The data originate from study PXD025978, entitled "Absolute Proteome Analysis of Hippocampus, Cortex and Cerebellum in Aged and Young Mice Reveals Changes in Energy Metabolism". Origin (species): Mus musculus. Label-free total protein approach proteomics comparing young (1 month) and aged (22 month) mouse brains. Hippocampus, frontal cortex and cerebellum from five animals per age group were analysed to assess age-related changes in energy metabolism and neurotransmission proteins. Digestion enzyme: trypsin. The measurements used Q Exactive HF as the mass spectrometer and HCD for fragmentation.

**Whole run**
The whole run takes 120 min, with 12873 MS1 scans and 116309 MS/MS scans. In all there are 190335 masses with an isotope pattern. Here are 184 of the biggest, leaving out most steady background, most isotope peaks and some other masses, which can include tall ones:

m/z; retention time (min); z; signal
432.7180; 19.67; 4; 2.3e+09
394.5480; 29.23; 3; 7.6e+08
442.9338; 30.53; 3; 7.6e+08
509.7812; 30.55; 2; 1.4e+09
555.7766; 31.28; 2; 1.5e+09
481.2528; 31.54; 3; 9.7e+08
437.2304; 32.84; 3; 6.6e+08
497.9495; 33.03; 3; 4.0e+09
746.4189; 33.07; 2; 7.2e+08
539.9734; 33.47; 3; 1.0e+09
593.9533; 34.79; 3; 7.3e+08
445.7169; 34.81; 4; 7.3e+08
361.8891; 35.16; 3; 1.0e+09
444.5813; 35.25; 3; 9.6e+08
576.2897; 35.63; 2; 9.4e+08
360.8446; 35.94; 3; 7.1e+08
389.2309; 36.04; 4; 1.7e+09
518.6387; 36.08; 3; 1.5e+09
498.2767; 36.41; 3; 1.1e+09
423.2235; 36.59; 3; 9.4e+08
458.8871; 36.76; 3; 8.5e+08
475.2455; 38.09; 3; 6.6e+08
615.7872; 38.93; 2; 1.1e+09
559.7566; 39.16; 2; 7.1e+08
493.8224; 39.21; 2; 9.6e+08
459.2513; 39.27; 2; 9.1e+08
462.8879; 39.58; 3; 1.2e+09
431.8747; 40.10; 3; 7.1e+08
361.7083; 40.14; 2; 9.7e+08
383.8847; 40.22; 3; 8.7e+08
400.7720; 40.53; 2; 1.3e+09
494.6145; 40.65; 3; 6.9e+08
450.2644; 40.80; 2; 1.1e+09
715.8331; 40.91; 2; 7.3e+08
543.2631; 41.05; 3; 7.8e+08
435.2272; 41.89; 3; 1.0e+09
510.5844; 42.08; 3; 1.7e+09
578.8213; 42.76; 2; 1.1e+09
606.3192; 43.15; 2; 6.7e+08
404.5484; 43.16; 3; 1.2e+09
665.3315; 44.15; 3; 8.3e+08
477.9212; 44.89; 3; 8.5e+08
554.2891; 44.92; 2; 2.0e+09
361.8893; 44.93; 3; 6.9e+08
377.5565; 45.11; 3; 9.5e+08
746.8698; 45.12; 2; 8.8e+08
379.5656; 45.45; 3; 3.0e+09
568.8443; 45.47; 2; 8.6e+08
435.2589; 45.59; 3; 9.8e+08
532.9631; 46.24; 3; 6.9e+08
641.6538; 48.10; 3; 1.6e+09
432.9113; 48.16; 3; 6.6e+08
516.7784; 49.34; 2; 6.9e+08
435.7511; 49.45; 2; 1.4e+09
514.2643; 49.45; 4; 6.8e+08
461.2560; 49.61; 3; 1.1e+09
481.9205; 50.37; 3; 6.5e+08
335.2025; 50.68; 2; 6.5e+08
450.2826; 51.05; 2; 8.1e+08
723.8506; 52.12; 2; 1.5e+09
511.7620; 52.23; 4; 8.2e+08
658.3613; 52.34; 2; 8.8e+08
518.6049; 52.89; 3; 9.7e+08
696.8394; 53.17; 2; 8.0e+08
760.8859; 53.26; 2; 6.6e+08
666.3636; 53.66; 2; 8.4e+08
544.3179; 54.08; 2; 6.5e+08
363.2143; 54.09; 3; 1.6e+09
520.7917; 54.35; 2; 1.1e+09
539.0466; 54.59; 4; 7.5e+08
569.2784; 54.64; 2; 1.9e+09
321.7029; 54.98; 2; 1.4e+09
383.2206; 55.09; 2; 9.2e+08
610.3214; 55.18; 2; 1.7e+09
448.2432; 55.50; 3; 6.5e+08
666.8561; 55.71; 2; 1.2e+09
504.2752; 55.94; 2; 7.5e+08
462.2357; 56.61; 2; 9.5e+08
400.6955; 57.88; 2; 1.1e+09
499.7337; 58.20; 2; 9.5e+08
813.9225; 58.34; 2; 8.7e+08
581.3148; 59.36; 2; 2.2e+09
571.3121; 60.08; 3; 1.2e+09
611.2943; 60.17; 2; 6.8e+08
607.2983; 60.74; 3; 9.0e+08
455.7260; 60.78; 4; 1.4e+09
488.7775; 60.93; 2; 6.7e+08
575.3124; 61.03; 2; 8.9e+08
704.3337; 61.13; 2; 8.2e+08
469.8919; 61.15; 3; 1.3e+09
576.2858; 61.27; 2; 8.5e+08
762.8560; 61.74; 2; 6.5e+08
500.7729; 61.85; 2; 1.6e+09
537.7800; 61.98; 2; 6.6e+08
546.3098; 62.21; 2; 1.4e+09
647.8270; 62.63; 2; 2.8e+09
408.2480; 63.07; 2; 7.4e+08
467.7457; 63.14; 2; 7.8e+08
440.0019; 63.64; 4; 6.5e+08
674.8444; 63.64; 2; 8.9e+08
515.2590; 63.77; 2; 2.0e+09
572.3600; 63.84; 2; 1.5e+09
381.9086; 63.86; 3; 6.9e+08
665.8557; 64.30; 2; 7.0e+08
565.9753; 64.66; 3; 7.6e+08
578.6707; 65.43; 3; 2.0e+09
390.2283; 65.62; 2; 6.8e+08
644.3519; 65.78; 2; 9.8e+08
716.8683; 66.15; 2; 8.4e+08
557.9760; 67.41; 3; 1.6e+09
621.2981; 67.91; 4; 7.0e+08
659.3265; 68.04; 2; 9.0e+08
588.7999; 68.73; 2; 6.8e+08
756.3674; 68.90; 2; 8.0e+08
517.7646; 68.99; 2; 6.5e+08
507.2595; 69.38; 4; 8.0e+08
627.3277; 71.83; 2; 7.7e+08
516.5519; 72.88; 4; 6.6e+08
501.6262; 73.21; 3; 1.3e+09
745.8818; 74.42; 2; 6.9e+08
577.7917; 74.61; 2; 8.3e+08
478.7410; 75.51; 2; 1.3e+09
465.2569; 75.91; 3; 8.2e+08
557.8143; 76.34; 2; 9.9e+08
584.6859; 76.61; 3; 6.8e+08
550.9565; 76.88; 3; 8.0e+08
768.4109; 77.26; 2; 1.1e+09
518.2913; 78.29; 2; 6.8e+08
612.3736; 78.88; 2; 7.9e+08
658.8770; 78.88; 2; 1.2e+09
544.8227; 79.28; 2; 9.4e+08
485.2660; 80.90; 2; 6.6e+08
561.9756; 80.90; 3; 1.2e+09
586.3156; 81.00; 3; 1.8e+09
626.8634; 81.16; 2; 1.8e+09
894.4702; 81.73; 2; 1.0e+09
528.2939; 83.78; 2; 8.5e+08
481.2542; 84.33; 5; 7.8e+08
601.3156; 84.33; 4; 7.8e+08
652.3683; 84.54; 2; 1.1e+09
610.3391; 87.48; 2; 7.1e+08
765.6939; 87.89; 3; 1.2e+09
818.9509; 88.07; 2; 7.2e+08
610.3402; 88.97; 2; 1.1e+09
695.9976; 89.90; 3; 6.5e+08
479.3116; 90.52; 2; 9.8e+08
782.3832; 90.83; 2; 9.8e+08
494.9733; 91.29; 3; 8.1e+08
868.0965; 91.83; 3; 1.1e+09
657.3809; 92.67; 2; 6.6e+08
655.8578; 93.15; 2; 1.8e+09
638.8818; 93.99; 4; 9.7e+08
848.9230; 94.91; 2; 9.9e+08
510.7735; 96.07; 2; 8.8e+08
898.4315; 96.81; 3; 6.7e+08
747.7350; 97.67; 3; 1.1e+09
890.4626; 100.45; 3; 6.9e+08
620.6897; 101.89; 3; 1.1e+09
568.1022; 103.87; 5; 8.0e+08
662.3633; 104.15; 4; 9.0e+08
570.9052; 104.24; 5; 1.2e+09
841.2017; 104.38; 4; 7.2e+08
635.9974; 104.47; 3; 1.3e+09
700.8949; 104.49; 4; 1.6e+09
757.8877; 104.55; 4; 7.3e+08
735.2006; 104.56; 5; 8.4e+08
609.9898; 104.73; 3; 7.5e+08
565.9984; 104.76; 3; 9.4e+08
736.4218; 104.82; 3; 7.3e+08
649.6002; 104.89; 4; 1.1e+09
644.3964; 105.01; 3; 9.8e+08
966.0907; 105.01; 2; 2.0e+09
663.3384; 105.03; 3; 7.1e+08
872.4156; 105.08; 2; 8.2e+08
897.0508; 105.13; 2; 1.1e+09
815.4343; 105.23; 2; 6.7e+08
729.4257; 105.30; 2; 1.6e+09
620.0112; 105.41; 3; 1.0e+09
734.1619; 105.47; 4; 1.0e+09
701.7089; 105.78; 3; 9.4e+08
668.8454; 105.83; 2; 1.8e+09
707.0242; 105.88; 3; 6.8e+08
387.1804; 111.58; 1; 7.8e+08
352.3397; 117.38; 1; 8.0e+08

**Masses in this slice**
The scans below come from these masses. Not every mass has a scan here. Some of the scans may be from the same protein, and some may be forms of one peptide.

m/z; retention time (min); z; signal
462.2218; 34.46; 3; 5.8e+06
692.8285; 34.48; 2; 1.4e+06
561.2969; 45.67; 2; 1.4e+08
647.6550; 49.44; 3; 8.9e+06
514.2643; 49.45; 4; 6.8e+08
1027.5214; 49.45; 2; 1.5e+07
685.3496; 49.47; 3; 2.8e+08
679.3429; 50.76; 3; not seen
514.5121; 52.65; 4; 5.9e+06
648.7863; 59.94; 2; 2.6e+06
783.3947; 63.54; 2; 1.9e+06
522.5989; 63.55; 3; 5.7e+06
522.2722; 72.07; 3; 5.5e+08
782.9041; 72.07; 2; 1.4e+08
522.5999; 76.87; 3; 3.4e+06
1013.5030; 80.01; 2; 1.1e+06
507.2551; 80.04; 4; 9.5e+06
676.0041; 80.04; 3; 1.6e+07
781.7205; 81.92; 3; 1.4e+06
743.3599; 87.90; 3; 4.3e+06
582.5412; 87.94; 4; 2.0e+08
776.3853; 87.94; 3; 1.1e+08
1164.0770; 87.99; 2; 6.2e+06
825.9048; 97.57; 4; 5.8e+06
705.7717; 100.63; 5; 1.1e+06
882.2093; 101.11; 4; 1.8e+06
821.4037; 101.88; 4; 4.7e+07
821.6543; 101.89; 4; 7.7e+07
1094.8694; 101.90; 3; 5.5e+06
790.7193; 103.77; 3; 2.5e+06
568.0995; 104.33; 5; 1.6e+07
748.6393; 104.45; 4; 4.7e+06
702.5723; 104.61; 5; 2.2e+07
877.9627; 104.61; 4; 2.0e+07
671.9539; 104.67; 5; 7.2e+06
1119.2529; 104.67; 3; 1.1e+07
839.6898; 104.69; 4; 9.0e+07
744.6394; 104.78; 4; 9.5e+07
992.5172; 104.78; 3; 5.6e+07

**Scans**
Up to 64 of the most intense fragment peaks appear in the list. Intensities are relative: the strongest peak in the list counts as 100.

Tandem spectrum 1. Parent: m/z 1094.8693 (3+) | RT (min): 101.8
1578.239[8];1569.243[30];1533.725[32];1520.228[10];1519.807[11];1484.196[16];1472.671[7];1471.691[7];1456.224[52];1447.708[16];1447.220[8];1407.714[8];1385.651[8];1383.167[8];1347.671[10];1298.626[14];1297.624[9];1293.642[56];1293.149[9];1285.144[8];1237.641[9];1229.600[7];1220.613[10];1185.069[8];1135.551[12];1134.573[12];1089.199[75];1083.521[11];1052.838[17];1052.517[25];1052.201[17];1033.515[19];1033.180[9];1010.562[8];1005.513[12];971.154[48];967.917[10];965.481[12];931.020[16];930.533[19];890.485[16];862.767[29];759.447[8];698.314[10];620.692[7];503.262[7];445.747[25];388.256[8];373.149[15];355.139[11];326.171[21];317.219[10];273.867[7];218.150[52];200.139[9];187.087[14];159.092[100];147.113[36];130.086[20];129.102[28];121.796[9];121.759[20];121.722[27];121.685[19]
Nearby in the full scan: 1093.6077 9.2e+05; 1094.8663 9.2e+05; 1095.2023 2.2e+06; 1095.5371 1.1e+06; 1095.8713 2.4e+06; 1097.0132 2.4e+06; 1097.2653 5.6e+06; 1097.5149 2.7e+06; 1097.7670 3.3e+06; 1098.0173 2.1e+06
Ion assignments: 129.102 = y1-H2O; 130.086 = y1-NH3; 147.113 = y1; 159.092 = W immonium; 200.139 = y2-H2O; 218.150 = y2; 317.219 = y3; 326.171 = internal PLD; 355.139 = b3-H2O; 373.149 = b3; 388.256 = y4; 445.747 = y9 2+; 503.262 = y10 2+; 698.314 = b6; 759.447 = y8; 890.485 = y9; 1005.513 = y10; 1089.199 = precursor-NH3 3+; 1293.149 = y25 2+; 1297.624 = y12; 1298.626 = y12 M+1; 1447.220 = y28-NH3 2+; 1471.691 = y14
Candidate peptides:
  EGWPLDIRVGLIGSCTNSSYEDMGRSAAVAK - 90%

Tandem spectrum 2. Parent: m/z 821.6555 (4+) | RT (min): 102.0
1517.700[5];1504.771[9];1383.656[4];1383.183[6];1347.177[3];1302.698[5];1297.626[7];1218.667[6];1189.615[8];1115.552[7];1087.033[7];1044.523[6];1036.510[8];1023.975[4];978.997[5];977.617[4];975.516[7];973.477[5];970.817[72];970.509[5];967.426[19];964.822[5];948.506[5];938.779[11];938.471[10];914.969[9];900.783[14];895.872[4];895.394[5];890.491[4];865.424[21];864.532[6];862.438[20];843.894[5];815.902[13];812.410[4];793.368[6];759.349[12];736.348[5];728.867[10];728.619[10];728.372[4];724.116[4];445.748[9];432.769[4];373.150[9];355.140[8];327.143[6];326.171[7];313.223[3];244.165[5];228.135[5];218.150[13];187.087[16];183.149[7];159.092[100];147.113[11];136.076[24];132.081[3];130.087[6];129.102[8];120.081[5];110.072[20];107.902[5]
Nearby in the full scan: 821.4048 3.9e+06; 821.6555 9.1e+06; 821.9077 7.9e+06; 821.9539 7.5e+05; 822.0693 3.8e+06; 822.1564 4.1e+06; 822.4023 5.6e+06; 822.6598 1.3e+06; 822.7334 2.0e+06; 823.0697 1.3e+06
Ion assignments: 129.102 = y1-H2O; 130.087 = y1-NH3; 136.076 = Y immonium; 147.113 = y1; 159.092 = W immonium; 218.150 = y2; 326.171 = internal PLD; 355.140 = b3-H2O; 373.150 = b3; 445.748 = y9 2+; 728.372 = y28 4+; 728.619 = y28 4+ M+1; 728.867 = y28 4+ M+2; 736.348 = y14 2+; 793.368 = y15 2+; 843.894 = y16 2+; 862.438 = y25 3+; 890.491 = y9; 895.394 = y17 2+; 900.783 = y26 3+; 938.471 = y27 3+; 967.426 = y19 2+; 970.817 = y28 3+; 1023.975 = y20 2+; 1218.667 = b11-H2O; 1297.626 = y12
Candidate peptides:
  EGWPLDIRVGLIGSCTNSSYEDMGRSAAVAK isolated at M+1 - 90%

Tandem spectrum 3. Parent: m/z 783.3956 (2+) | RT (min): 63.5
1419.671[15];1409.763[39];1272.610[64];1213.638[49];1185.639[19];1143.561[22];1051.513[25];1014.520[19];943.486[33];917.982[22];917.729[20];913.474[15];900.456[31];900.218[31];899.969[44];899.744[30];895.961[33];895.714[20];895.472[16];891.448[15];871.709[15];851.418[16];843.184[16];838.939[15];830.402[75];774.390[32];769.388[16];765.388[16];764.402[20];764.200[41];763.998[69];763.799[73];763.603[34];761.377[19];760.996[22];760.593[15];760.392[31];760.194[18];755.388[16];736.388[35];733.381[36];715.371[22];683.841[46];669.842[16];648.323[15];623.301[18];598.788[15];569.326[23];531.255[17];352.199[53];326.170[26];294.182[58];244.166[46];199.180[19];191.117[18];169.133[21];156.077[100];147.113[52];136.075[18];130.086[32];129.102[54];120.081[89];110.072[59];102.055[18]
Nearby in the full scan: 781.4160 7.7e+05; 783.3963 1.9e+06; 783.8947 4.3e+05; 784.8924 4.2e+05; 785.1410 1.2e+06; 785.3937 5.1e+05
Ion assignments: 102.055 = E immonium; 120.081 = F immonium; 129.102 = y1-H2O; 130.086 = y1-NH3; 147.113 = y1; 294.182 = y2; 531.255 = b5; 623.301 = y5; 715.371 = b7; 736.388 = y6; 774.390 = precursor-H2O 2+; 830.402 = b8; 851.418 = y7; 943.486 = b9; 1014.520 = b10; 1143.561 = b11; 1272.610 = b12; 1419.671 = b13
Candidate peptides:
  TGRTDIAN[Deamidated]LAEEFK - 99%

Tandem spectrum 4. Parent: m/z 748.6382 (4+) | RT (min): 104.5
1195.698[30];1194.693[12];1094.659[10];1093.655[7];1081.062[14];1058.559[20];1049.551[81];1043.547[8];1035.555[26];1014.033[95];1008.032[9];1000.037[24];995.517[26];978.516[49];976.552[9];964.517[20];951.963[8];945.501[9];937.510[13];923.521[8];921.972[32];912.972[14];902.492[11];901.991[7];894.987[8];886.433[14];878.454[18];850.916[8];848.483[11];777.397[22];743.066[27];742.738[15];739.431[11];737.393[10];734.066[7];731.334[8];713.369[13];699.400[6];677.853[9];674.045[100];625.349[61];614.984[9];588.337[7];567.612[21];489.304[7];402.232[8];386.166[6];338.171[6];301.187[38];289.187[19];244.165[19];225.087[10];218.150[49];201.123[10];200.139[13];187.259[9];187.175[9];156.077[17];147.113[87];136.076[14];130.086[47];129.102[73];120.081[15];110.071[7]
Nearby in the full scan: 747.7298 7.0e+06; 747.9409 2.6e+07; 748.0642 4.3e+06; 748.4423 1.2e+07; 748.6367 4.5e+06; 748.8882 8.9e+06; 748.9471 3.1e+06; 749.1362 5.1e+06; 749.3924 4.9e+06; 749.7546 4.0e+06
Ion assignments: 120.081 = F immonium; 129.102 = y1-H2O; 130.086 = y1-NH3; 147.113 = y1; 244.165 = y2; 567.612 = b15 3+; 588.337 = y6; 677.853 = b12 2+; 713.369 = b13 2+; 777.397 = b14 2+; 848.483 = y8; 850.916 = b15 2+; 886.433 = b16 2+; 951.963 = b17 2+; 976.552 = y9
Candidate peptides:
  LRPDRVAMQDATAQM[Oxidation]AMLQFISSGLPK - 90%

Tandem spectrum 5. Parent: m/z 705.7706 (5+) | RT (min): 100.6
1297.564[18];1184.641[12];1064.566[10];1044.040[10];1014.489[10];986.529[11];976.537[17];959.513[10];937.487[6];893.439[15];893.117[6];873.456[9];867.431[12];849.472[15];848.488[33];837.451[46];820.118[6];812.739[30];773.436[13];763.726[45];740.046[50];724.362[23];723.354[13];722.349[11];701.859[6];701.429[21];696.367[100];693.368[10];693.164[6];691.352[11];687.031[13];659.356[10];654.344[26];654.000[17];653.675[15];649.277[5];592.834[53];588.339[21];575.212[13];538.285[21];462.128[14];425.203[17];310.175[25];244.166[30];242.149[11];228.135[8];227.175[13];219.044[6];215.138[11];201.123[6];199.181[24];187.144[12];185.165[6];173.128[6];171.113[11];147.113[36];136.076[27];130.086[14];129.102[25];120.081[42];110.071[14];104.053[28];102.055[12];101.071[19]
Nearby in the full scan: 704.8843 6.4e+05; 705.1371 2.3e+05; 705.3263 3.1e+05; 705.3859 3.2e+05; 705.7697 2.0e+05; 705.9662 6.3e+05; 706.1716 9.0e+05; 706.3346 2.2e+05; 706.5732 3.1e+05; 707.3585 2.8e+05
Ion assignments: 101.071 = Q immonium; 104.053 = M immonium; 120.081 = F immonium; 129.102 = y1-H2O; 130.086 = y1-NH3; 136.076 = Y immonium; 147.113 = y1; 242.149 = y5-H2O 2+; 244.166 = y2; 588.339 = y6; 653.675 = b17 3+; 696.367 = b18 3+; 701.429 = y7; 812.739 = b21 3+; 848.488 = y8; 893.117 = b23 3+; 959.513 = y9-NH3; 976.537 = y9; 1044.040 = b18 2+
Candidate peptides:
  TYLRLRPDRVAMQDATAQM[Oxidation]AMLQFISSGLPK - 50%
  TYLRLRPDRVAMQDATAQMAM[Oxidation]LQFISSGLPK - 35%
  TYLRLRPDRVAM[Oxidation]QDATAQMAMLQFISSGLPK - 5%
The fragments leave the site open.

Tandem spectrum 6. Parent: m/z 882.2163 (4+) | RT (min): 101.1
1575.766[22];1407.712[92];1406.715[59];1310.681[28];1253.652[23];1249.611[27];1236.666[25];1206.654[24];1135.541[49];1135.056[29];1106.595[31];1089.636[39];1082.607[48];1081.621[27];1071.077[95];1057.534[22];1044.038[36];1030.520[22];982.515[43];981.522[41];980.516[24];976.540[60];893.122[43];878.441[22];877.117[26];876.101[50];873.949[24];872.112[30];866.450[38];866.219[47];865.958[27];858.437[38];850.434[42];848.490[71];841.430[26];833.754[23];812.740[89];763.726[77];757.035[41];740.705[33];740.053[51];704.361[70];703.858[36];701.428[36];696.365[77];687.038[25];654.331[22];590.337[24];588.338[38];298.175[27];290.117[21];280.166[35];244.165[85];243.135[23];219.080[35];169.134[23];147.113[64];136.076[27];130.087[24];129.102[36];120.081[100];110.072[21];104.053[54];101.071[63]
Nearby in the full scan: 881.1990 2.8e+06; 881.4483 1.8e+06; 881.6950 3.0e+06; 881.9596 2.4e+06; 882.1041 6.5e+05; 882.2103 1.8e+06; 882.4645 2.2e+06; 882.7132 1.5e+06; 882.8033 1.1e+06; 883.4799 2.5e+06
Ion assignments: 101.071 = Q immonium; 104.053 = M immonium; 120.081 = F immonium; 129.102 = y1-H2O; 130.087 = y1-NH3; 136.076 = Y immonium; 147.113 = y1; 219.080 = internal AM[Oxidation]; 244.165 = y2; 588.338 = y6; 696.365 = b18 3+; 701.428 = y7; 740.053 = b19 3+; 763.726 = b20 3+; 812.740 = b21 3+; 848.490 = y8; 850.434 = b22 3+; 865.958 = precursor-CH4SO 4+; 893.122 = b23 3+; 976.540 = y9; 1044.038 = b18 2+; 1089.636 = y10; 1236.666 = y11; 1575.766 = b28-H2O 2+
Candidate peptides:
  TYLRLRPDRVAMQDATAQMAM[Oxidation]LQFISSGLPK isolated at M+1 - 40%
  TYLRLRPDRVAM[Oxidation]QDATAQMAMLQFISSGLPK isolated at M+1 - 30%
  TYLRLRPDRVAMQDATAQM[Oxidation]AMLQFISSGLPK isolated at M+1 - 20%
  none of these - 10%
The fragments leave the site open.

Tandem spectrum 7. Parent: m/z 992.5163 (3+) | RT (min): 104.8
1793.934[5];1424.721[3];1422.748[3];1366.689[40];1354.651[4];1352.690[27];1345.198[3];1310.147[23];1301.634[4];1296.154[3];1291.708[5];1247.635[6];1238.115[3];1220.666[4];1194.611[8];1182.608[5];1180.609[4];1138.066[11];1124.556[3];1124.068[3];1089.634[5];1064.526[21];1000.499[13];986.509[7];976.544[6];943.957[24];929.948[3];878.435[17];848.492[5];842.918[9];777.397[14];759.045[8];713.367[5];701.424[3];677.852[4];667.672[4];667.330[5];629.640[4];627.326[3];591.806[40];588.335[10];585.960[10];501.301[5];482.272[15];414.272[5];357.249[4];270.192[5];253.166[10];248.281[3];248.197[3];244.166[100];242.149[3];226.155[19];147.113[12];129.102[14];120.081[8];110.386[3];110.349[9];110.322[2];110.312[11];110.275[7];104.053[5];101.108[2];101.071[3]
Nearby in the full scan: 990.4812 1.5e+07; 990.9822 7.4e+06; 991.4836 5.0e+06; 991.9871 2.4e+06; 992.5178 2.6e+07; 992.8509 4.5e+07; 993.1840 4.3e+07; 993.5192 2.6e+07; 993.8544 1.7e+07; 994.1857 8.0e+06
Compared with scan 4, this peptide measures about 16.00 Da lighter. The peaks in common include scan 4's b12 2+, b13 2+, b14 2+, y1, y2, y6, y8 and y9. Moved by the same mass, divided by the ion's charge: scan 4's b15 2+ to 842.918, b16 2+ to 878.435, b17 2+ to 943.957.
Ion assignments: 101.071 = Q immonium; 101.108 = K immonium; 104.053 = M immonium; 120.081 = F immonium; 129.102 = y1-H2O; 147.113 = y1; 226.155 = y2-H2O; 242.149 = y5-H2O 2+; 244.166 = y2; 253.166 = b2-NH3; 270.192 = b2; 357.249 = y3; 414.272 = y4; 482.272 = b4; 501.301 = y5; 588.335 = y6; 591.806 = b10 2+; 627.326 = b11 2+; 677.852 = b12 2+; 701.424 = y7; 713.367 = b13 2+; 777.397 = b14 2+; 842.918 = b15 2+; 848.492 = y8; 878.435 = b16 2+; 943.957 = b17 2+; 976.544 = y9; 986.509 = precursor-H2O 3+; 1000.499 = b18 2+; 1064.526 = b19 2+; 1089.634 = y10; 1138.066 = b20 2+; 1182.608 = b10; 1194.611 = b21 2+; 1220.666 = y11; 1238.115 = b22 2+; 1247.635 = y23 2+; 1291.708 = y12; 1296.154 = y24-H2O 2+; 1301.634 = b24-NH3 2+; 1310.147 = b24 2+; 1366.689 = b25 2+; 1422.748 = y13; 1793.934 = y17
Candidate peptides:
  LRPDRVAMQDATAQMAMLQFISSGLPK - 99%

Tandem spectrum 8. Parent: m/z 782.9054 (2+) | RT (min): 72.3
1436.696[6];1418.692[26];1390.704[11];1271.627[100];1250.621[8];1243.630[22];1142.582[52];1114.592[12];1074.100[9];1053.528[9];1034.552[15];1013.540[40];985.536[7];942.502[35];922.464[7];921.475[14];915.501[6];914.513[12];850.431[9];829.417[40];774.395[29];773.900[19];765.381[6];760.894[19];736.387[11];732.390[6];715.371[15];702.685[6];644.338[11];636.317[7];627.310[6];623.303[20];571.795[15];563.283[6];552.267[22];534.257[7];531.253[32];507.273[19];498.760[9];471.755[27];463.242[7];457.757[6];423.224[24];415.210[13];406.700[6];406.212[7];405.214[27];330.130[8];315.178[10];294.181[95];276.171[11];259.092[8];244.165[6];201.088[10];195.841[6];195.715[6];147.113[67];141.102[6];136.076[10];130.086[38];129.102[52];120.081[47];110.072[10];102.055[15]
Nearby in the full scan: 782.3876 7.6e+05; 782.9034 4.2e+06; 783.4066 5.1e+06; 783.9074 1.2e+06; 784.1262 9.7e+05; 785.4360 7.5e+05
Against scan 3, the neutral mass is about 0.98 Da lighter. Shared peaks include that scan's b5, b7, y1, y2, y5 and y6. Moved by the same mass: scan 3's b8 to 829.417, b9 to 942.502, b10 to 1013.540, b11 to 1142.582, b12 to 1271.627.
Ion assignments: 102.055 = E immonium; 120.081 = F immonium; 129.102 = y1-H2O; 130.086 = y1-NH3; 147.113 = y1; 201.088 = internal AE; 259.092 = internal EE; 276.171 = y2-H2O; 294.181 = y2; 315.178 = b3; 330.130 = internal AEE; 405.214 = y3-H2O; 406.700 = b8-NH3 2+; 415.210 = b8 2+; 423.224 = y3; 463.242 = b9-NH3 2+; 471.755 = b9 2+; 498.760 = b10-NH3 2+; 507.273 = b10 2+; 531.253 = b5; 534.257 = y4-H2O; 552.267 = y4; 563.283 = b11-NH3 2+; 571.795 = b11 2+; 623.303 = y5; 627.310 = b6-NH3; 636.317 = b12 2+; 644.338 = b6; 715.371 = b7; 736.387 = y6; 773.900 = precursor-H2O 2+; 774.395 = precursor-NH3 2+; 829.417 = b8; 850.431 = y7; 921.475 = y8; 942.502 = b9; 1013.540 = b10; 1034.552 = y9; 1114.592 = a11; 1142.582 = b11; 1243.630 = a12; 1250.621 = y11; 1271.627 = b12; 1390.704 = a13; 1418.692 = b13
Candidate peptides:
  TGRTDIANLAEEFK - 99%

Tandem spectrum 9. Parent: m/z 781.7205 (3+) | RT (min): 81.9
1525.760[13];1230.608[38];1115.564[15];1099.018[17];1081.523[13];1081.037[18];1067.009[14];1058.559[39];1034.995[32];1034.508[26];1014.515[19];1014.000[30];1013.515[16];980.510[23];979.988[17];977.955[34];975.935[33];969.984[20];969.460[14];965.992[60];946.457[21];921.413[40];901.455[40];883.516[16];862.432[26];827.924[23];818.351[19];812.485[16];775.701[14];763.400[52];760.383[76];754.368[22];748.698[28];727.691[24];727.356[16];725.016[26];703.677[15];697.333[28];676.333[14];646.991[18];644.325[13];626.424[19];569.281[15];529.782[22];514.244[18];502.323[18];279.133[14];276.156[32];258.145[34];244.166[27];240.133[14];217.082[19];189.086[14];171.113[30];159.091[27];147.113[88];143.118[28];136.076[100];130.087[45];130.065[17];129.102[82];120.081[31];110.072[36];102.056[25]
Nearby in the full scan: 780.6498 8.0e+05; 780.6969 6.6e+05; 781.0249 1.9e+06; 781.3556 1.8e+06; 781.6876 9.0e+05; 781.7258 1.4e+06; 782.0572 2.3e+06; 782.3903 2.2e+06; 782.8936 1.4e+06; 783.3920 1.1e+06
Ion assignments: 102.056 = E immonium; 110.072 = H immonium; 120.081 = F immonium; 129.102 = y1-H2O; 130.087 = y1-NH3; 136.076 = Y immonium; 143.118 = a2; 147.113 = y1; 171.113 = b2; 189.086 = internal SE-CO; 217.082 = internal SE; 258.145 = y2-H2O; 276.156 = y2; 502.323 = y4; 725.016 = y17 3+; 748.698 = y18 3+; 760.383 = precursor-CH4SO 3+; 763.400 = y12 2+; 818.351 = b7; 827.924 = y13 2+; 901.455 = y14 2+; 921.413 = b15 2+; 969.984 = y15 2+; 977.955 = b16 2+; 1099.018 = b18 2+
Candidate peptides:
  VAM[Oxidation]SHFEPSEYIRYDLLEK - 99%

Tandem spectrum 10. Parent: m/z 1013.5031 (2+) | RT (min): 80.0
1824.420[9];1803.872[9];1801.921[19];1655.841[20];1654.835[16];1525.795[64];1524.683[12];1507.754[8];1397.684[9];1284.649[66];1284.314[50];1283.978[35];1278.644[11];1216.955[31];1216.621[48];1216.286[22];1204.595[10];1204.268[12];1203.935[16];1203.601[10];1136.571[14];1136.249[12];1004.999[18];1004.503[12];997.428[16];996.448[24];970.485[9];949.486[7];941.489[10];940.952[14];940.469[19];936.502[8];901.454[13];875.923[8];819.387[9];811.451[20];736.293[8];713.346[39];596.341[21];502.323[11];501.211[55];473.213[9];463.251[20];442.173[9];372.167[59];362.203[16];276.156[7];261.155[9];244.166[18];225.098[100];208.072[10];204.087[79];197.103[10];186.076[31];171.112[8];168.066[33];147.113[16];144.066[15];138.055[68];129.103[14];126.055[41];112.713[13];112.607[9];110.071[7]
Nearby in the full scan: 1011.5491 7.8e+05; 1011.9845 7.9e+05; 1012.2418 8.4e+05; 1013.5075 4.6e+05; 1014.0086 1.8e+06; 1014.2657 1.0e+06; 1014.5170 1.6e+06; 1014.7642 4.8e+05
Against scan 9, this peptide measures about 317.15 Da lighter. Recurring here: that scan's y1, y2, y4 and y14 2+. Moved by the same mass, divided by the ion's charge: that scan's b7 to 501.211 (b4 here), b16 2+ to 819.387 (b13 2+ here).
Ion assignments: 110.071 = H immonium; 129.103 = y1-H2O; 147.113 = y1; 197.103 = a2; 225.098 = b2; 276.156 = y2; 372.167 = b3; 473.213 = a4; 501.211 = b4; 502.323 = y4; 819.387 = b13 2+; 875.923 = b14 2+; 901.454 = y14 2+; 1004.503 = precursor-H2O 2+; 1004.999 = precursor-H2O 2+ M+1; 1524.683 = b12; 1525.795 = y12; 1654.835 = y13; 1655.841 = y13 M+1; 1801.921 = y14
Candidate peptides:
  SHFEPSEYIRYDLLEK - 99%

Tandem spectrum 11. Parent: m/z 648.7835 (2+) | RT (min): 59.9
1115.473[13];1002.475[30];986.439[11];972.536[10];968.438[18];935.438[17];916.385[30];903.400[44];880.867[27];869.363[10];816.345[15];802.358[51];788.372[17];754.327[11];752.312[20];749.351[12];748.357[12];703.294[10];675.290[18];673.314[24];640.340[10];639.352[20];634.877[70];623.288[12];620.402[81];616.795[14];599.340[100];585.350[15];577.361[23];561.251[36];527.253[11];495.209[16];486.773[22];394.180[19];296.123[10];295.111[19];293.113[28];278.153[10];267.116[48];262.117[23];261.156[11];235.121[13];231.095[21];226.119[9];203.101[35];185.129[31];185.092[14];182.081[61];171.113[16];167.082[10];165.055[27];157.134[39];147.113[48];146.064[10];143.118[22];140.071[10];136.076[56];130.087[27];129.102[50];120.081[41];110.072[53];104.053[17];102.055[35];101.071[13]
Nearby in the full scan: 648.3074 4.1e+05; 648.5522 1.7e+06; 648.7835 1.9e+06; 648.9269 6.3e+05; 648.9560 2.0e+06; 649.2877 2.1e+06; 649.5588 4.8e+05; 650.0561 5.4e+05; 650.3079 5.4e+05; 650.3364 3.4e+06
Ion assignments: 102.055 = E immonium; 104.053 = M immonium; 110.072 = H immonium; 120.081 = F immonium; 136.076 = Y immonium; 143.118 = a2; 171.113 = b2; 182.081 = y1; 293.113 = y2-H2O; 495.209 = y4; 673.314 = b6; 802.358 = b7; 968.438 = b9-H2O; 986.439 = b9
Candidate peptides:
  VAMSHFEPSEY - 99%

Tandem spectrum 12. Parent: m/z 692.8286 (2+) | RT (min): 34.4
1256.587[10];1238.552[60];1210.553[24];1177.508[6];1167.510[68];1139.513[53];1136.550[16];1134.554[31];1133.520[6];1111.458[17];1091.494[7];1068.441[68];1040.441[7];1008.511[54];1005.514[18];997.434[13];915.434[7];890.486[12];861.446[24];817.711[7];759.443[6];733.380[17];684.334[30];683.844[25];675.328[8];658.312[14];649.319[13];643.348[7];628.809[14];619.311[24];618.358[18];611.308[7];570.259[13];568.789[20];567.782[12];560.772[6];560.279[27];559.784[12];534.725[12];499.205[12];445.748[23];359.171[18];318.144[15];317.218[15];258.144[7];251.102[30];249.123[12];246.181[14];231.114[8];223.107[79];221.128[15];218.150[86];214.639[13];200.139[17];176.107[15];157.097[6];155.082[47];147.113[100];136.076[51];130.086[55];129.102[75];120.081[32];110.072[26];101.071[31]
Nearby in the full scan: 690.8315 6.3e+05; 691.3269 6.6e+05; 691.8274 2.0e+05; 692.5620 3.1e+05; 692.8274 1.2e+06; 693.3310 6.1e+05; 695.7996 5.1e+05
Relative to scan 1, this peptide measures about 1897.94 Da lighter. Shared peaks include that scan's y1, y2, y3, y8, y9, y9 2+ and y10.
Ion assignments: 129.102 = y1-H2O; 130.086 = y1-NH3; 136.076 = Y immonium; 147.113 = y1; 200.139 = y2-H2O; 218.150 = y2; 223.107 = a2; 251.102 = b2; 317.218 = y3; 445.748 = y9 2+; 499.205 = b9 2+; 534.725 = b10 2+; 567.782 = y11 2+; 649.319 = y12 2+; 759.443 = y8; 890.486 = y9; 1005.514 = y10; 1040.441 = a10; 1068.441 = b10; 1134.554 = y11; 1139.513 = a11; 1167.510 = b11; 1210.553 = a12; 1238.552 = b12
Candidate peptides:
  SYEDMGRSAAVAK - 99%

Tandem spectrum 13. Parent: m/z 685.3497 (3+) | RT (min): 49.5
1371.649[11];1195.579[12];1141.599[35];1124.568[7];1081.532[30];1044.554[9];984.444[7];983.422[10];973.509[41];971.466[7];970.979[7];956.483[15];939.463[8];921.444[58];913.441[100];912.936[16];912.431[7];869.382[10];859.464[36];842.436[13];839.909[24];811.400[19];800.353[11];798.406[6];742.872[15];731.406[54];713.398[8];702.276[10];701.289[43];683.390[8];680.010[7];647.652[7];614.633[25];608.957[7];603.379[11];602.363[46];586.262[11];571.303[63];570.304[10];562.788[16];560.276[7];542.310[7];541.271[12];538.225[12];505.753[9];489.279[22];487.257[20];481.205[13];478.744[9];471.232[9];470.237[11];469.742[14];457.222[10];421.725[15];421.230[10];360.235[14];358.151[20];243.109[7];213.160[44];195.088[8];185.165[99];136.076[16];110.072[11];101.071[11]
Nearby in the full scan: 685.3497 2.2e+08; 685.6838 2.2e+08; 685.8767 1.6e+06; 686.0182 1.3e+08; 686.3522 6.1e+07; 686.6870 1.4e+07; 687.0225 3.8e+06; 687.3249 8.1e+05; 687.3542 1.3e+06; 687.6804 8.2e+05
Ion assignments: 101.071 = Q immonium; 110.072 = H immonium; 136.076 = Y immonium; 185.165 = a2; 195.088 = internal GH; 213.160 = b2; 243.109 = internal NQ; 358.151 = internal YGH; 360.235 = y3; 421.230 = y7-H2O 2+; 421.725 = y7-NH3 2+; 457.222 = b8 2+; 471.232 = internal YGHL; 478.744 = y8-NH3 2+; 481.205 = internal HLDD; 487.257 = y8 2+; 489.279 = y4; 505.753 = b9 2+; 541.271 = b10 2+; 542.310 = a5; 560.276 = y15 3+; 562.788 = y10-NH3 2+; 570.304 = b5; 571.303 = y10 2+; 602.363 = y5; 614.633 = y16 3+; 647.652 = y17 3+; 683.390 = b6; 713.398 = y6-H2O; 731.406 = y6; 742.872 = y13 2+; 811.400 = y14 2+; 839.909 = y15 2+; 842.436 = y7-NH3; 859.464 = y7; 912.431 = y16-H2O 2+; 912.936 = y16-NH3 2+; 913.441 = b8; 921.444 = y16 2+; 956.483 = y8-NH3; 970.979 = y17 2+; 973.509 = y8; 1044.554 = y9; 1081.532 = b10; 1124.568 = y10-NH3; 1141.599 = y10; 1195.579 = b11; 1371.649 = y12
Candidate peptides:
  IVYGHLDDPANQEIERGK - 99%

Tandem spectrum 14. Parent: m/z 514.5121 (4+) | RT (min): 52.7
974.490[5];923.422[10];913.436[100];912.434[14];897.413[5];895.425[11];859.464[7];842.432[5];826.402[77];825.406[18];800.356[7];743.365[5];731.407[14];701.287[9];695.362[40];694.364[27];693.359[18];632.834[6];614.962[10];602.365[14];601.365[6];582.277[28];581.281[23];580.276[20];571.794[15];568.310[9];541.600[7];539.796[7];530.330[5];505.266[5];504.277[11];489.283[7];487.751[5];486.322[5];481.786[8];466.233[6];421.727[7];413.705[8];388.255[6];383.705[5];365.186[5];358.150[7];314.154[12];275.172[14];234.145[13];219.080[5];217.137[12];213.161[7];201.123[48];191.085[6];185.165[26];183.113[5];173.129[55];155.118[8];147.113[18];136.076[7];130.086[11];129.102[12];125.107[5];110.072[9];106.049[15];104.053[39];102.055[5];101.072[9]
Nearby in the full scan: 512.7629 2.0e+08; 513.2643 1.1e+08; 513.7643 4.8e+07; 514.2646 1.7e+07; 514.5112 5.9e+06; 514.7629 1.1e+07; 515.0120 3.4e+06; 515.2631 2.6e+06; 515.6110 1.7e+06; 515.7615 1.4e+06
Compared with scan 13, this peptide measures about 0.99 Da heavier. Shared peaks include scan 13's b2, b8, y4, y5, y6 and y7. Shifted by that mass, divided by the ion's charge: scan 13's y8 to 974.490, y8 2+ to 487.751, y10 2+ to 571.794, y13 2+ to 743.365, y16 3+ to 614.962.
Ion assignments: 101.072 = Q immonium; 102.055 = E immonium; 110.072 = H immonium; 129.102 = y1-H2O; 130.086 = y1-NH3; 136.076 = Y immonium; 147.113 = y1; 185.165 = a2; 213.161 = b2; 358.150 = internal YGH; 421.727 = y7-NH3 2+; 487.751 = y8 2+; 489.283 = y4; 541.600 = y14 3+; 571.794 = y10 2+; 602.365 = y5; 614.962 = y16 3+; 731.407 = y6; 743.365 = y13 2+; 842.432 = y7-NH3; 859.464 = y7; 895.425 = b8-H2O; 913.436 = b8; 974.490 = y8
Candidate peptides:
  IVYGHLDDPAN[Deamidated]QEIERGK - 98%

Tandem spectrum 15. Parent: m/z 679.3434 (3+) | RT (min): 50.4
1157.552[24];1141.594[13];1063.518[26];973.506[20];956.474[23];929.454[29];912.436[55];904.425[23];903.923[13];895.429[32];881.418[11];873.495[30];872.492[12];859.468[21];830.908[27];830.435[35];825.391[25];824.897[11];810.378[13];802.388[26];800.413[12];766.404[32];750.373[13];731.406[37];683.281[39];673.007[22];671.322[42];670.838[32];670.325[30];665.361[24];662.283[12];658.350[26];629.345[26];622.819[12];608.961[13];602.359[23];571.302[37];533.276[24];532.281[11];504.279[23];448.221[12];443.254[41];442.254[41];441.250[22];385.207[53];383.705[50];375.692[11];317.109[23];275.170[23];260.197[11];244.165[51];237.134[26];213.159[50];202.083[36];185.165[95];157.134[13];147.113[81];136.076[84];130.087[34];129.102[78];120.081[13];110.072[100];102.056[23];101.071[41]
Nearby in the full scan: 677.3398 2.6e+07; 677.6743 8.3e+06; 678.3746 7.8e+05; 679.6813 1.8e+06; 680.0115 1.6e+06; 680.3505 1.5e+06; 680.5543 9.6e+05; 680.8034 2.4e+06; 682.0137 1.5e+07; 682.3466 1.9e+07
Ion assignments: 101.071 = Q immonium; 102.056 = E immonium; 110.072 = H immonium; 129.102 = y1-H2O; 130.087 = y1-NH3; 136.076 = Y immonium; 147.113 = y1; 185.165 = a2; 213.159 = b2; 448.221 = b8 2+; 571.302 = y10 2+; 602.359 = y5; 731.406 = y6; 802.388 = y14 2+; 830.908 = y15 2+; 859.468 = y7; 895.429 = b8; 903.923 = y16-NH3 2+; 904.425 = y16-NH3 2+ M+1; 912.436 = y16 2+; 956.474 = y8-NH3; 973.506 = y8; 1063.518 = b10; 1141.594 = y10
Candidate peptides:
  IVYGHLD[Dehydrated]DPANQEIERGK - 45%
  IVYGHLDD[Dehydrated]PANQEIERGK - 45%
  none of these - 10%
The fragments leave the site open.

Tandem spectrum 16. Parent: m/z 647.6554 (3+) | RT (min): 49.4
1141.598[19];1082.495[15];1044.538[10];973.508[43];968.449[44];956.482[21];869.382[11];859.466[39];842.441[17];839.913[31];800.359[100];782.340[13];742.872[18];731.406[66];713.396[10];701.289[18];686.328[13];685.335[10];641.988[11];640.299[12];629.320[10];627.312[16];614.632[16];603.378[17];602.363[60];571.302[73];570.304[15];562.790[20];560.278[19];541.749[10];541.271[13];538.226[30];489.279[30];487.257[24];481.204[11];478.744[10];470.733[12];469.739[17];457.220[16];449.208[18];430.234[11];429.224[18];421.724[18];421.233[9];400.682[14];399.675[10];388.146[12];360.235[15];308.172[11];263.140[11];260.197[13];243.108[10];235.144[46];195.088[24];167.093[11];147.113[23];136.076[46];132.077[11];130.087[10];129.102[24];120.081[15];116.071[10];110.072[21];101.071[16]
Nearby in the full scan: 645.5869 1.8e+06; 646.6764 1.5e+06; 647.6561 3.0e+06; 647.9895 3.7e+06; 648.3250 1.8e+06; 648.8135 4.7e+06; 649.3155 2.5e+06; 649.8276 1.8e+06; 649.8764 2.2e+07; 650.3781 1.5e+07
Relative to scan 13, the neutral mass is about 113.08 Da lighter. The two peak together, so the shorter may have broken off the longer in the ion source. The peaks in common include that scan's y8 2+, y9, y10, y10 2+, y13 2+, y15 2+, y15 3+ and y16 3+. Shifted by that mass, divided by the ion's charge: scan 13's b5 to 457.220 (b4 here), b6 to 570.304 (b5 here), b8 to 800.359 (b7 here), b8 2+ to 400.682 (b7 2+ here), b9 2+ to 449.208 (b8 2+ here).
Ion assignments: 101.071 = Q immonium; 110.072 = H immonium; 129.102 = y1-H2O; 130.087 = y1-NH3; 136.076 = Y immonium; 147.113 = y1; 167.093 = internal GH-CO; 195.088 = internal GH; 235.144 = a2; 243.108 = internal NQ; 263.140 = b2; 308.172 = internal GHL; 360.235 = y3; 400.682 = b7 2+; 421.233 = y7-H2O 2+; 421.724 = y7-NH3 2+; 429.224 = a4; 430.234 = y7 2+; 449.208 = b8 2+; 457.220 = b4; 478.744 = y8-NH3 2+; 481.204 = internal HLDD; 487.257 = y8 2+; 489.279 = y4; 541.271 = y14 3+; 541.749 = b10 2+; 560.278 = y15 3+; 562.790 = y10-NH3 2+; 570.304 = b5; 571.302 = y10 2+; 602.363 = y5; 614.632 = y16 3+; 685.335 = b6; 686.328 = y12 2+; 713.396 = y6-H2O; 731.406 = y6; 742.872 = y13 2+; 782.340 = b7-H2O; 800.359 = b7; 839.913 = y15 2+; 842.441 = y7-NH3; 859.466 = y7; 956.482 = y8-NH3; 968.449 = b9; 973.508 = y8; 1044.538 = y9; 1082.495 = b10; 1141.598 = y10
Candidate peptides:
  VYGHLDDPANQEIERGK - 99%

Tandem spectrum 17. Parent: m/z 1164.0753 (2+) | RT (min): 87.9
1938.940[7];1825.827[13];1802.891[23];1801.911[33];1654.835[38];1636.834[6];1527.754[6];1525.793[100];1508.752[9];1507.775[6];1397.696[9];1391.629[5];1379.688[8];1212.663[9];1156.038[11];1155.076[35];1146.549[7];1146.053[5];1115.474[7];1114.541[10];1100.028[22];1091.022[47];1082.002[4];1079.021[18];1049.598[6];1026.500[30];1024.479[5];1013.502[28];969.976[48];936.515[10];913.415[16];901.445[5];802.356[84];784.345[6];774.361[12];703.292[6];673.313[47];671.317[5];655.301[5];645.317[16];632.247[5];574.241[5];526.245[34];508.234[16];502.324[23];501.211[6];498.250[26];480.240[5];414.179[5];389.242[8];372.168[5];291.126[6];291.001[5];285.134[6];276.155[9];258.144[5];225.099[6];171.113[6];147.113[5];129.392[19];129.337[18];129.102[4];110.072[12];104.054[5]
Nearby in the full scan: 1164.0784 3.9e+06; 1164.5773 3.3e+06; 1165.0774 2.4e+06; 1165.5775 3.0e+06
Compared with scan 9, this peptide measures about 16.00 Da lighter. Shared peaks include that scan's b2, y1, y2, y4 and y15 2+. Moved by the same mass, divided by the ion's charge: that scan's b7 to 802.356, b15 2+ to 913.415, b18 2+ to 1091.022.
Ion assignments: 104.054 = M immonium; 110.072 = H immonium; 129.102 = y1-H2O; 147.113 = y1; 171.113 = b2; 225.099 = internal SH; 258.144 = y2-H2O; 276.155 = y2; 285.134 = internal HF; 372.168 = internal SHF; 389.242 = y3; 414.179 = internal HFE; 498.250 = a5; 501.211 = internal SHFE; 502.324 = y4; 508.234 = b5-H2O; 526.245 = b5; 645.317 = a6; 655.301 = b6-H2O; 673.313 = b6; 774.361 = a7; 784.345 = b7-H2O; 802.356 = b7; 913.415 = b15 2+; 936.515 = y7; 969.976 = y15 2+; 1013.502 = y16 2+; 1026.500 = b17 2+; 1049.598 = y8; 1079.021 = y17 2+; 1091.022 = b18 2+; 1114.541 = y18 2+; 1115.474 = b10; 1155.076 = precursor-H2O 2+; 1212.663 = y9; 1391.629 = b12; 1507.775 = y12-H2O; 1508.752 = y12-NH3; 1525.793 = y12; 1636.834 = y13-H2O; 1654.835 = y13; 1801.911 = y14; 1825.827 = b15
Candidate peptides:
  VAMSHFEPSEYIRYDLLEK - 99%

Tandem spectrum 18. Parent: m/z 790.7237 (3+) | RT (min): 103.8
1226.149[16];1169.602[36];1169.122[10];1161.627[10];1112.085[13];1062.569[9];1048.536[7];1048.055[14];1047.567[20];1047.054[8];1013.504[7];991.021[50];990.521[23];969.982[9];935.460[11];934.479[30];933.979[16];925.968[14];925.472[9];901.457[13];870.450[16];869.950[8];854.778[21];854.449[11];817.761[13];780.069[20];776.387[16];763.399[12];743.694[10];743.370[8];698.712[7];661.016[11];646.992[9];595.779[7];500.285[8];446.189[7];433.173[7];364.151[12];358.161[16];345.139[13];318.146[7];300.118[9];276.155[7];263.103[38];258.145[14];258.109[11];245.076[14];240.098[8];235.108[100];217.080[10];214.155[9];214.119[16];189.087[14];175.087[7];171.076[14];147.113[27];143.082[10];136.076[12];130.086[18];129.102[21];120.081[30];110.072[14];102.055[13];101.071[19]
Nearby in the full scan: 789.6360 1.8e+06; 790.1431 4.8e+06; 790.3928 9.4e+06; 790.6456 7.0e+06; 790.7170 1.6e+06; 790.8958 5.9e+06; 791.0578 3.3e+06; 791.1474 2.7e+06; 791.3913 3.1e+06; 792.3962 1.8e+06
Ion assignments: 102.055 = E immonium; 110.072 = H immonium; 120.081 = F immonium; 129.102 = y1-H2O; 130.086 = y1-NH3; 136.076 = Y immonium; 143.082 = b1; 147.113 = y1; 214.119 = b2; 258.145 = y2-H2O; 276.155 = y2; 763.399 = y12 2+; 901.457 = y14 2+; 969.982 = y15 2+; 1013.504 = y16 2+
Candidate peptides:
  [Carbamyl]-VAMSHFEPSEYIRYDLLEK - 35%
  none of these - 65%

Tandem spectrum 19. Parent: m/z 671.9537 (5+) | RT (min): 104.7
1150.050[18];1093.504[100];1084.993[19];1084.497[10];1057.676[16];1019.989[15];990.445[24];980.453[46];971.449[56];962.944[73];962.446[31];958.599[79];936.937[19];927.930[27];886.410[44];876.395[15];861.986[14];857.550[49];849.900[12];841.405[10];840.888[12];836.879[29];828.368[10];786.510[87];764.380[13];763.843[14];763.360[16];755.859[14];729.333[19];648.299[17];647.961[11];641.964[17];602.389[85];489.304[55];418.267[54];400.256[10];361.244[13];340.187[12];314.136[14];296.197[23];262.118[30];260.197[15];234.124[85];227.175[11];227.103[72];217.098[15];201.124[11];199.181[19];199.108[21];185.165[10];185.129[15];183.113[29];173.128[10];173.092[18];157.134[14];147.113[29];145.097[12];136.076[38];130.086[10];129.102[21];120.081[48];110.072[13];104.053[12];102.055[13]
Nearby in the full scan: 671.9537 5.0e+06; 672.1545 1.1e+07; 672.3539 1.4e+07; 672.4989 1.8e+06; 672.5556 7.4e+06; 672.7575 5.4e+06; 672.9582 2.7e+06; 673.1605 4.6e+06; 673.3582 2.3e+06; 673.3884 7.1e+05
Ion assignments: 102.055 = E immonium; 110.072 = H immonium; 120.081 = F immonium; 129.102 = y1-H2O; 130.086 = y1-NH3; 145.097 = internal TA-CO; 147.113 = y1; 157.134 = internal AL-CO; 173.092 = internal TA; 185.129 = internal AL; 199.108 = internal PE-CO; 201.124 = y4-NH3 2+; 227.103 = internal PE; 234.124 = a2; 260.197 = y2; 262.118 = b2; 314.136 = internal SPE; 340.187 = internal PEI; 361.244 = y3; 400.256 = y4-H2O; 418.267 = y4; 489.304 = y5; 602.389 = y6; 729.333 = b20 3+; 786.510 = y8; 828.368 = b15-NH3 2+; 836.879 = b15 2+; 857.550 = y9; 876.395 = b8; 886.410 = b16 2+; 927.930 = b17-H2O 2+; 936.937 = b17 2+; 958.599 = y10; 962.446 = a9; 971.449 = b18-H2O 2+; 980.453 = b18 2+; 990.445 = b9; 1019.989 = b19-H2O 2+; 1057.676 = y11; 1084.497 = b20-H2O 2+; 1084.993 = b20-NH3 2+; 1093.504 = b20 2+; 1150.050 = b21 2+
Candidate peptides:
  NFTGRNDANPETHAFVTSPEIVTALAIAGTLK - 99%

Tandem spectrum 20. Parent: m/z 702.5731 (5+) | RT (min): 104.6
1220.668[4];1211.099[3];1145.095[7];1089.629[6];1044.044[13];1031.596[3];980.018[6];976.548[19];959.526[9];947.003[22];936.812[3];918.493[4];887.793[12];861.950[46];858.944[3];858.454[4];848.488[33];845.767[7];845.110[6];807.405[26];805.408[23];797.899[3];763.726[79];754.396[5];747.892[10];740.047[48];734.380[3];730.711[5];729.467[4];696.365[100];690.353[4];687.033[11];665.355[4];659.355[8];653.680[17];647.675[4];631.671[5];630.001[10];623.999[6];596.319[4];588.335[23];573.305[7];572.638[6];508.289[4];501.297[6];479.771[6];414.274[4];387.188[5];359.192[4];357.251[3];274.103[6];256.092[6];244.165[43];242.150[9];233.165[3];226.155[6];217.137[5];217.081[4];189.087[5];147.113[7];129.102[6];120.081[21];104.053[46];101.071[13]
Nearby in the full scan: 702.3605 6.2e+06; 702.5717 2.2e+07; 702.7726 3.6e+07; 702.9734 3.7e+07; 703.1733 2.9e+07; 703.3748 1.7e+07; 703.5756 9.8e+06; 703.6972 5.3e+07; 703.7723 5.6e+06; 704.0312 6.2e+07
Relative to scan 7, the neutral mass is about 533.30 Da heavier. The peaks in common include scan 7's y2, y3, y4, y6, y8, y9, y10 and y11. Shifted by that mass, divided by the ion's charge: scan 7's b10 2+ to 858.454 (b14 2+ here), b13 2+ to 980.018 (b17 2+ here), b14 2+ to 1044.044 (b18 2+ here), b16 2+ to 1145.095 (b20 2+ here).
Ion assignments: 101.071 = Q immonium; 104.053 = M immonium; 120.081 = F immonium; 129.102 = y1-H2O; 147.113 = y1; 226.155 = y2-H2O; 242.150 = y5-H2O 2+; 244.165 = y2; 357.251 = y3; 414.274 = y4; 479.771 = y9-H2O 2+; 508.289 = b8 2+; 572.638 = b14 3+; 588.335 = y6; 596.319 = b15 3+; 630.001 = b16 3+; 653.680 = b17 3+; 696.365 = b18 3+; 740.047 = b19 3+; 763.726 = b20 3+; 807.405 = b21 3+; 848.488 = y8; 858.454 = b14 2+; 861.950 = y16 2+; 887.793 = b23 3+; 936.812 = b24 3+; 959.526 = y9-NH3; 976.548 = y9; 980.018 = b17 2+; 1044.044 = b18 2+; 1089.629 = y10; 1145.095 = b20 2+; 1220.668 = y11
Candidate peptides:
  TYLRLRPDRVAMQDATAQMAMLQFISSGLPK - 99%

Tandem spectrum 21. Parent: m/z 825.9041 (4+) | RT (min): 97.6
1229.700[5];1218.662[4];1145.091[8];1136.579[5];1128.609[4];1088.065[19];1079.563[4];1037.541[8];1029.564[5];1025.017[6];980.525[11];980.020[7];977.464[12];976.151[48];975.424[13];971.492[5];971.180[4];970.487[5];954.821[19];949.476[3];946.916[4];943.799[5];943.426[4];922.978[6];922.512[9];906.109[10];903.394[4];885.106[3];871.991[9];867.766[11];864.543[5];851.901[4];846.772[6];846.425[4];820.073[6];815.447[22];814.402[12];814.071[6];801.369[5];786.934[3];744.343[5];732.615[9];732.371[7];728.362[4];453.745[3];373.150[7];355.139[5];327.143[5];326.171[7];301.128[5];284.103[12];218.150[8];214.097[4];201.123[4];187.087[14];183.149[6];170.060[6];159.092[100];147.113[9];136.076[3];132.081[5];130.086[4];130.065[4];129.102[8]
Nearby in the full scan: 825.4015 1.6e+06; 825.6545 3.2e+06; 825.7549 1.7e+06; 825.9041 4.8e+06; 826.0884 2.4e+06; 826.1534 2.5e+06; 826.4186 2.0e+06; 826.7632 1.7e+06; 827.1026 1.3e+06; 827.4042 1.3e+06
Ion assignments: 129.102 = y1-H2O; 130.086 = y1-NH3; 136.076 = Y immonium; 147.113 = y1; 159.092 = W immonium; 201.123 = y2-NH3; 218.150 = y2; 326.171 = internal PLD; 355.139 = b3-H2O; 373.150 = b3; 453.745 = y9 2+; 732.371 = y28 4+; 744.343 = y14 2+; 801.369 = y15 2+; 851.901 = y16 2+; 867.766 = y25 3+; 903.394 = y17 2+; 906.109 = y26 3+; 943.426 = y19-CH4SO 2+; 943.799 = y27 3+; 946.916 = y18 2+; 949.476 = b8-H2O; 975.424 = y19 2+; 976.151 = y28 3+; 1218.662 = b11-H2O
Candidate peptides:
  EGWPLDIRVGLIGSCTNSSYEDM[Oxidation]GRSAAVAK isolated at M+2 - 90%

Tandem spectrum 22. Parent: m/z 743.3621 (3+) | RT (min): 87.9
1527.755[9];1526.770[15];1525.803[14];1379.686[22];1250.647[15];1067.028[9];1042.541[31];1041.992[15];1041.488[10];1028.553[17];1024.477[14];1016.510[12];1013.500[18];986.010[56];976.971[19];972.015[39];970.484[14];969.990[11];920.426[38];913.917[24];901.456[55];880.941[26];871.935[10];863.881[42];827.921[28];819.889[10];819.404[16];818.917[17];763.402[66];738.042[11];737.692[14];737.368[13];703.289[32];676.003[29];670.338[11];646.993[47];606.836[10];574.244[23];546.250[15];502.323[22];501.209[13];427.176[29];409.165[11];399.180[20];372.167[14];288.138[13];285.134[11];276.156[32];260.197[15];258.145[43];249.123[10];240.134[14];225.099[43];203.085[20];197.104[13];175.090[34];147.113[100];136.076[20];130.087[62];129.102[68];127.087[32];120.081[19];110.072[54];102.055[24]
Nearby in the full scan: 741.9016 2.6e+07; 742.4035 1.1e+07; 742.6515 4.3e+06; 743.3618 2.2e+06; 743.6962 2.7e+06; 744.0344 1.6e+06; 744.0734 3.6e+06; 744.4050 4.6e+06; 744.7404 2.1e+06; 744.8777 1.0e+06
Against scan 17, this peptide measures about 99.07 Da lighter. Recurring here: that scan's y1, y2, y4, y12, y15 2+ and y16 2+. Shifted by that mass, divided by the ion's charge: scan 17's b5 to 427.176 (b4 here), b6 to 574.244 (b5 here), b7 to 703.289 (b6 here), b15 2+ to 863.881 (b14 2+ here), b17 2+ to 976.971 (b16 2+ here).
Ion assignments: 102.055 = E immonium; 110.072 = H immonium; 120.081 = F immonium; 129.102 = y1-H2O; 130.087 = y1-NH3; 136.076 = Y immonium; 147.113 = y1; 175.090 = a2; 197.104 = internal SH-CO; 203.085 = b2; 225.099 = internal SH; 258.145 = y2-H2O; 276.156 = y2; 285.134 = internal HF; 372.167 = internal SHF; 399.180 = a4; 409.165 = b4-H2O; 427.176 = b4; 501.209 = internal SHFE; 502.323 = y4; 546.250 = a5; 574.244 = b5; 606.836 = y9 2+; 646.993 = y15 3+; 676.003 = y16 3+; 703.289 = b6; 737.692 = precursor-NH3 3+; 763.402 = y12 2+; 818.917 = y13-H2O 2+; 819.404 = y13-NH3 2+; 827.921 = y13 2+; 863.881 = b14 2+; 901.456 = y14 2+; 920.426 = b15 2+; 969.990 = y15 2+; 970.484 = y15 2+ M+1; 976.971 = b16 2+; 1013.500 = y16 2+; 1041.488 = b17 2+; 1041.992 = b17 2+ M+1; 1525.803 = y12
Candidate peptides:
  AMSHFEPSEYIRYDLLEK - 99%

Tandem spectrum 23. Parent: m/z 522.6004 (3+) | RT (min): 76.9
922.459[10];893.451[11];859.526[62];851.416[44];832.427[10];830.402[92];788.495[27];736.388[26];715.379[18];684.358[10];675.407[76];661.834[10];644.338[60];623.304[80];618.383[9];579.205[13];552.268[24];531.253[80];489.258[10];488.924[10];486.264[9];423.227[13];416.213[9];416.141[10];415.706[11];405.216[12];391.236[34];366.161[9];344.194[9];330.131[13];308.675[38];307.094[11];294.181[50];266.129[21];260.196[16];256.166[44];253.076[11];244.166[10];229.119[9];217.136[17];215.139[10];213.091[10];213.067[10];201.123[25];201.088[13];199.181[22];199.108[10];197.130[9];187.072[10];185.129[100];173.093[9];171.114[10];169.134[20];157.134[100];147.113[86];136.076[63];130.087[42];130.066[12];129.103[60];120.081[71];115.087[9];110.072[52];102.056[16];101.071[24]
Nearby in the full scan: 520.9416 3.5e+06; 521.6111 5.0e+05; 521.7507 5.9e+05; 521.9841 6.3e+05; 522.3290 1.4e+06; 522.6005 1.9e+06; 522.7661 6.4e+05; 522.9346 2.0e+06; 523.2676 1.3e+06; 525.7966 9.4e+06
Same neutral mass as scan 3, in a different charge state, but 13 min later. Recurring here: scan 3's b5, b7, b8, y1, y2, y5, y6 and y7.
Ion assignments: 102.056 = E immonium; 120.081 = F immonium; 129.103 = y1-H2O; 130.087 = y1-NH3; 147.113 = y1; 157.134 = internal IA-CO; 173.093 = internal AE-CO; 185.129 = internal IA; 187.072 = internal AN[Deamidated]; 201.088 = internal AE; 201.123 = internal DI-CO; 229.119 = internal DI; 266.129 = b5 2+; 294.181 = y2; 330.131 = internal AEE; 405.216 = y3-H2O; 415.706 = b8 2+; 423.227 = y3; 486.264 = internal RTDI; 531.253 = b5; 552.268 = y4; 623.304 = y5; 644.338 = b6; 715.379 = b7; 736.388 = y6; 830.402 = b8; 851.416 = y7; 922.459 = y8
Candidate peptides:
  TGRTDIAN[Deamidated]LAEEFK - 99%

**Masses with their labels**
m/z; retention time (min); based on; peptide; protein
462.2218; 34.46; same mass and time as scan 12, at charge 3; SYEDMGRSAAVAK; Aco2
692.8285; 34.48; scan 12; SYEDMGRSAAVAK; Aco2
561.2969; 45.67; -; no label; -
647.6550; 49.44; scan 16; VYGHLDDPANQEIERGK; Aco2
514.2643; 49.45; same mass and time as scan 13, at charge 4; IVYGHLDDPANQEIERGK; Aco2
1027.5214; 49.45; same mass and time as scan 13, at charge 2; IVYGHLDDPANQEIERGK; Aco2
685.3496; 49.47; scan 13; IVYGHLDDPANQEIERGK; Aco2
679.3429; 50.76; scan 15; IVYGHLD[Dehydrated]DPANQEIERGK (site uncertain); Aco2
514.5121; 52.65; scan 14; IVYGHLDDPAN[Deamidated]QEIERGK; Aco2
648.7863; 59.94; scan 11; VAMSHFEPSEY; Aco2
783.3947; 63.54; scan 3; TGRTDIAN[Deamidated]LAEEFK; Aco2
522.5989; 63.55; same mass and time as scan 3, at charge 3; TGRTDIAN[Deamidated]LAEEFK; Aco2
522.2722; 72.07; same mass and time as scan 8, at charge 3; TGRTDIANLAEEFK; Aco2
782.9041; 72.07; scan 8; TGRTDIANLAEEFK; Aco2
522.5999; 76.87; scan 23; TGRTDIAN[Deamidated]LAEEFK; Aco2
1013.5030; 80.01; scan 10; SHFEPSEYIRYDLLEK; Aco2
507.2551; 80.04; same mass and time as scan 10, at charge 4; SHFEPSEYIRYDLLEK; Aco2
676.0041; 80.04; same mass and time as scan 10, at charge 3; SHFEPSEYIRYDLLEK; Aco2
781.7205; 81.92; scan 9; VAM[Oxidation]SHFEPSEYIRYDLLEK; Aco2
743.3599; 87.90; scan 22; AMSHFEPSEYIRYDLLEK; Aco2
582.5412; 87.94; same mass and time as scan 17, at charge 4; VAMSHFEPSEYIRYDLLEK; Aco2
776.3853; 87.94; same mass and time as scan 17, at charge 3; VAMSHFEPSEYIRYDLLEK; Aco2
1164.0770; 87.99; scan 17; VAMSHFEPSEYIRYDLLEK; Aco2
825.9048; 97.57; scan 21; EGWPLDIRVGLIGSCTNSSYEDM[Oxidation]GRSAAVAK isolated at M+2; Aco2
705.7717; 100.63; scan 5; TYLRLRPDRVAMQDATAQM[Oxidation]AMLQFISSGLPK (site uncertain); Aco2
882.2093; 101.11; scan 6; TYLRLRPDRVAMQDATAQMAM[Oxidation]LQFISSGLPK isolated at M+1 (site uncertain); Aco2
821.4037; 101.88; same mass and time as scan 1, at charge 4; EGWPLDIRVGLIGSCTNSSYEDMGRSAAVAK; Aco2
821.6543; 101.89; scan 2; EGWPLDIRVGLIGSCTNSSYEDMGRSAAVAK isolated at M+1; Aco2
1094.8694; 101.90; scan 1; EGWPLDIRVGLIGSCTNSSYEDMGRSAAVAK; Aco2
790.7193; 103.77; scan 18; [Carbamyl]-VAMSHFEPSEYIRYDLLEK (only a guess); Aco2, if the peptide is right
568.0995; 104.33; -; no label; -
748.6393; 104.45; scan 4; LRPDRVAMQDATAQM[Oxidation]AMLQFISSGLPK; Aco2
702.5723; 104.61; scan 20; TYLRLRPDRVAMQDATAQMAMLQFISSGLPK; Aco2
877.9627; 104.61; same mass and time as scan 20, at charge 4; TYLRLRPDRVAMQDATAQMAMLQFISSGLPK; Aco2
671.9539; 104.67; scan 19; NFTGRNDANPETHAFVTSPEIVTALAIAGTLK; Aco2
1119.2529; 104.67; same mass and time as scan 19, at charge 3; NFTGRNDANPETHAFVTSPEIVTALAIAGTLK; Aco2
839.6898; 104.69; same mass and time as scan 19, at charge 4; NFTGRNDANPETHAFVTSPEIVTALAIAGTLK; Aco2
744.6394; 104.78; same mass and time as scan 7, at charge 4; LRPDRVAMQDATAQMAMLQFISSGLPK; Aco2
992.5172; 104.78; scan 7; LRPDRVAMQDATAQMAMLQFISSGLPK; Aco2

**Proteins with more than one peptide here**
- Scans 1, 2, 3, 4, 5, 6, 7, 8, 9, 10, 11, 12, 13, 14, 15, 16, 17, 19, 20, 21, 22 and 23: 12 peptides of Aconitate hydratase, mitochondrial (Aco2, Q99KI0). These scans cover residues 32-50, 69-117, 310-323, 371-401 and 475-506 of its 780 residues. Scan 18 may belong here too.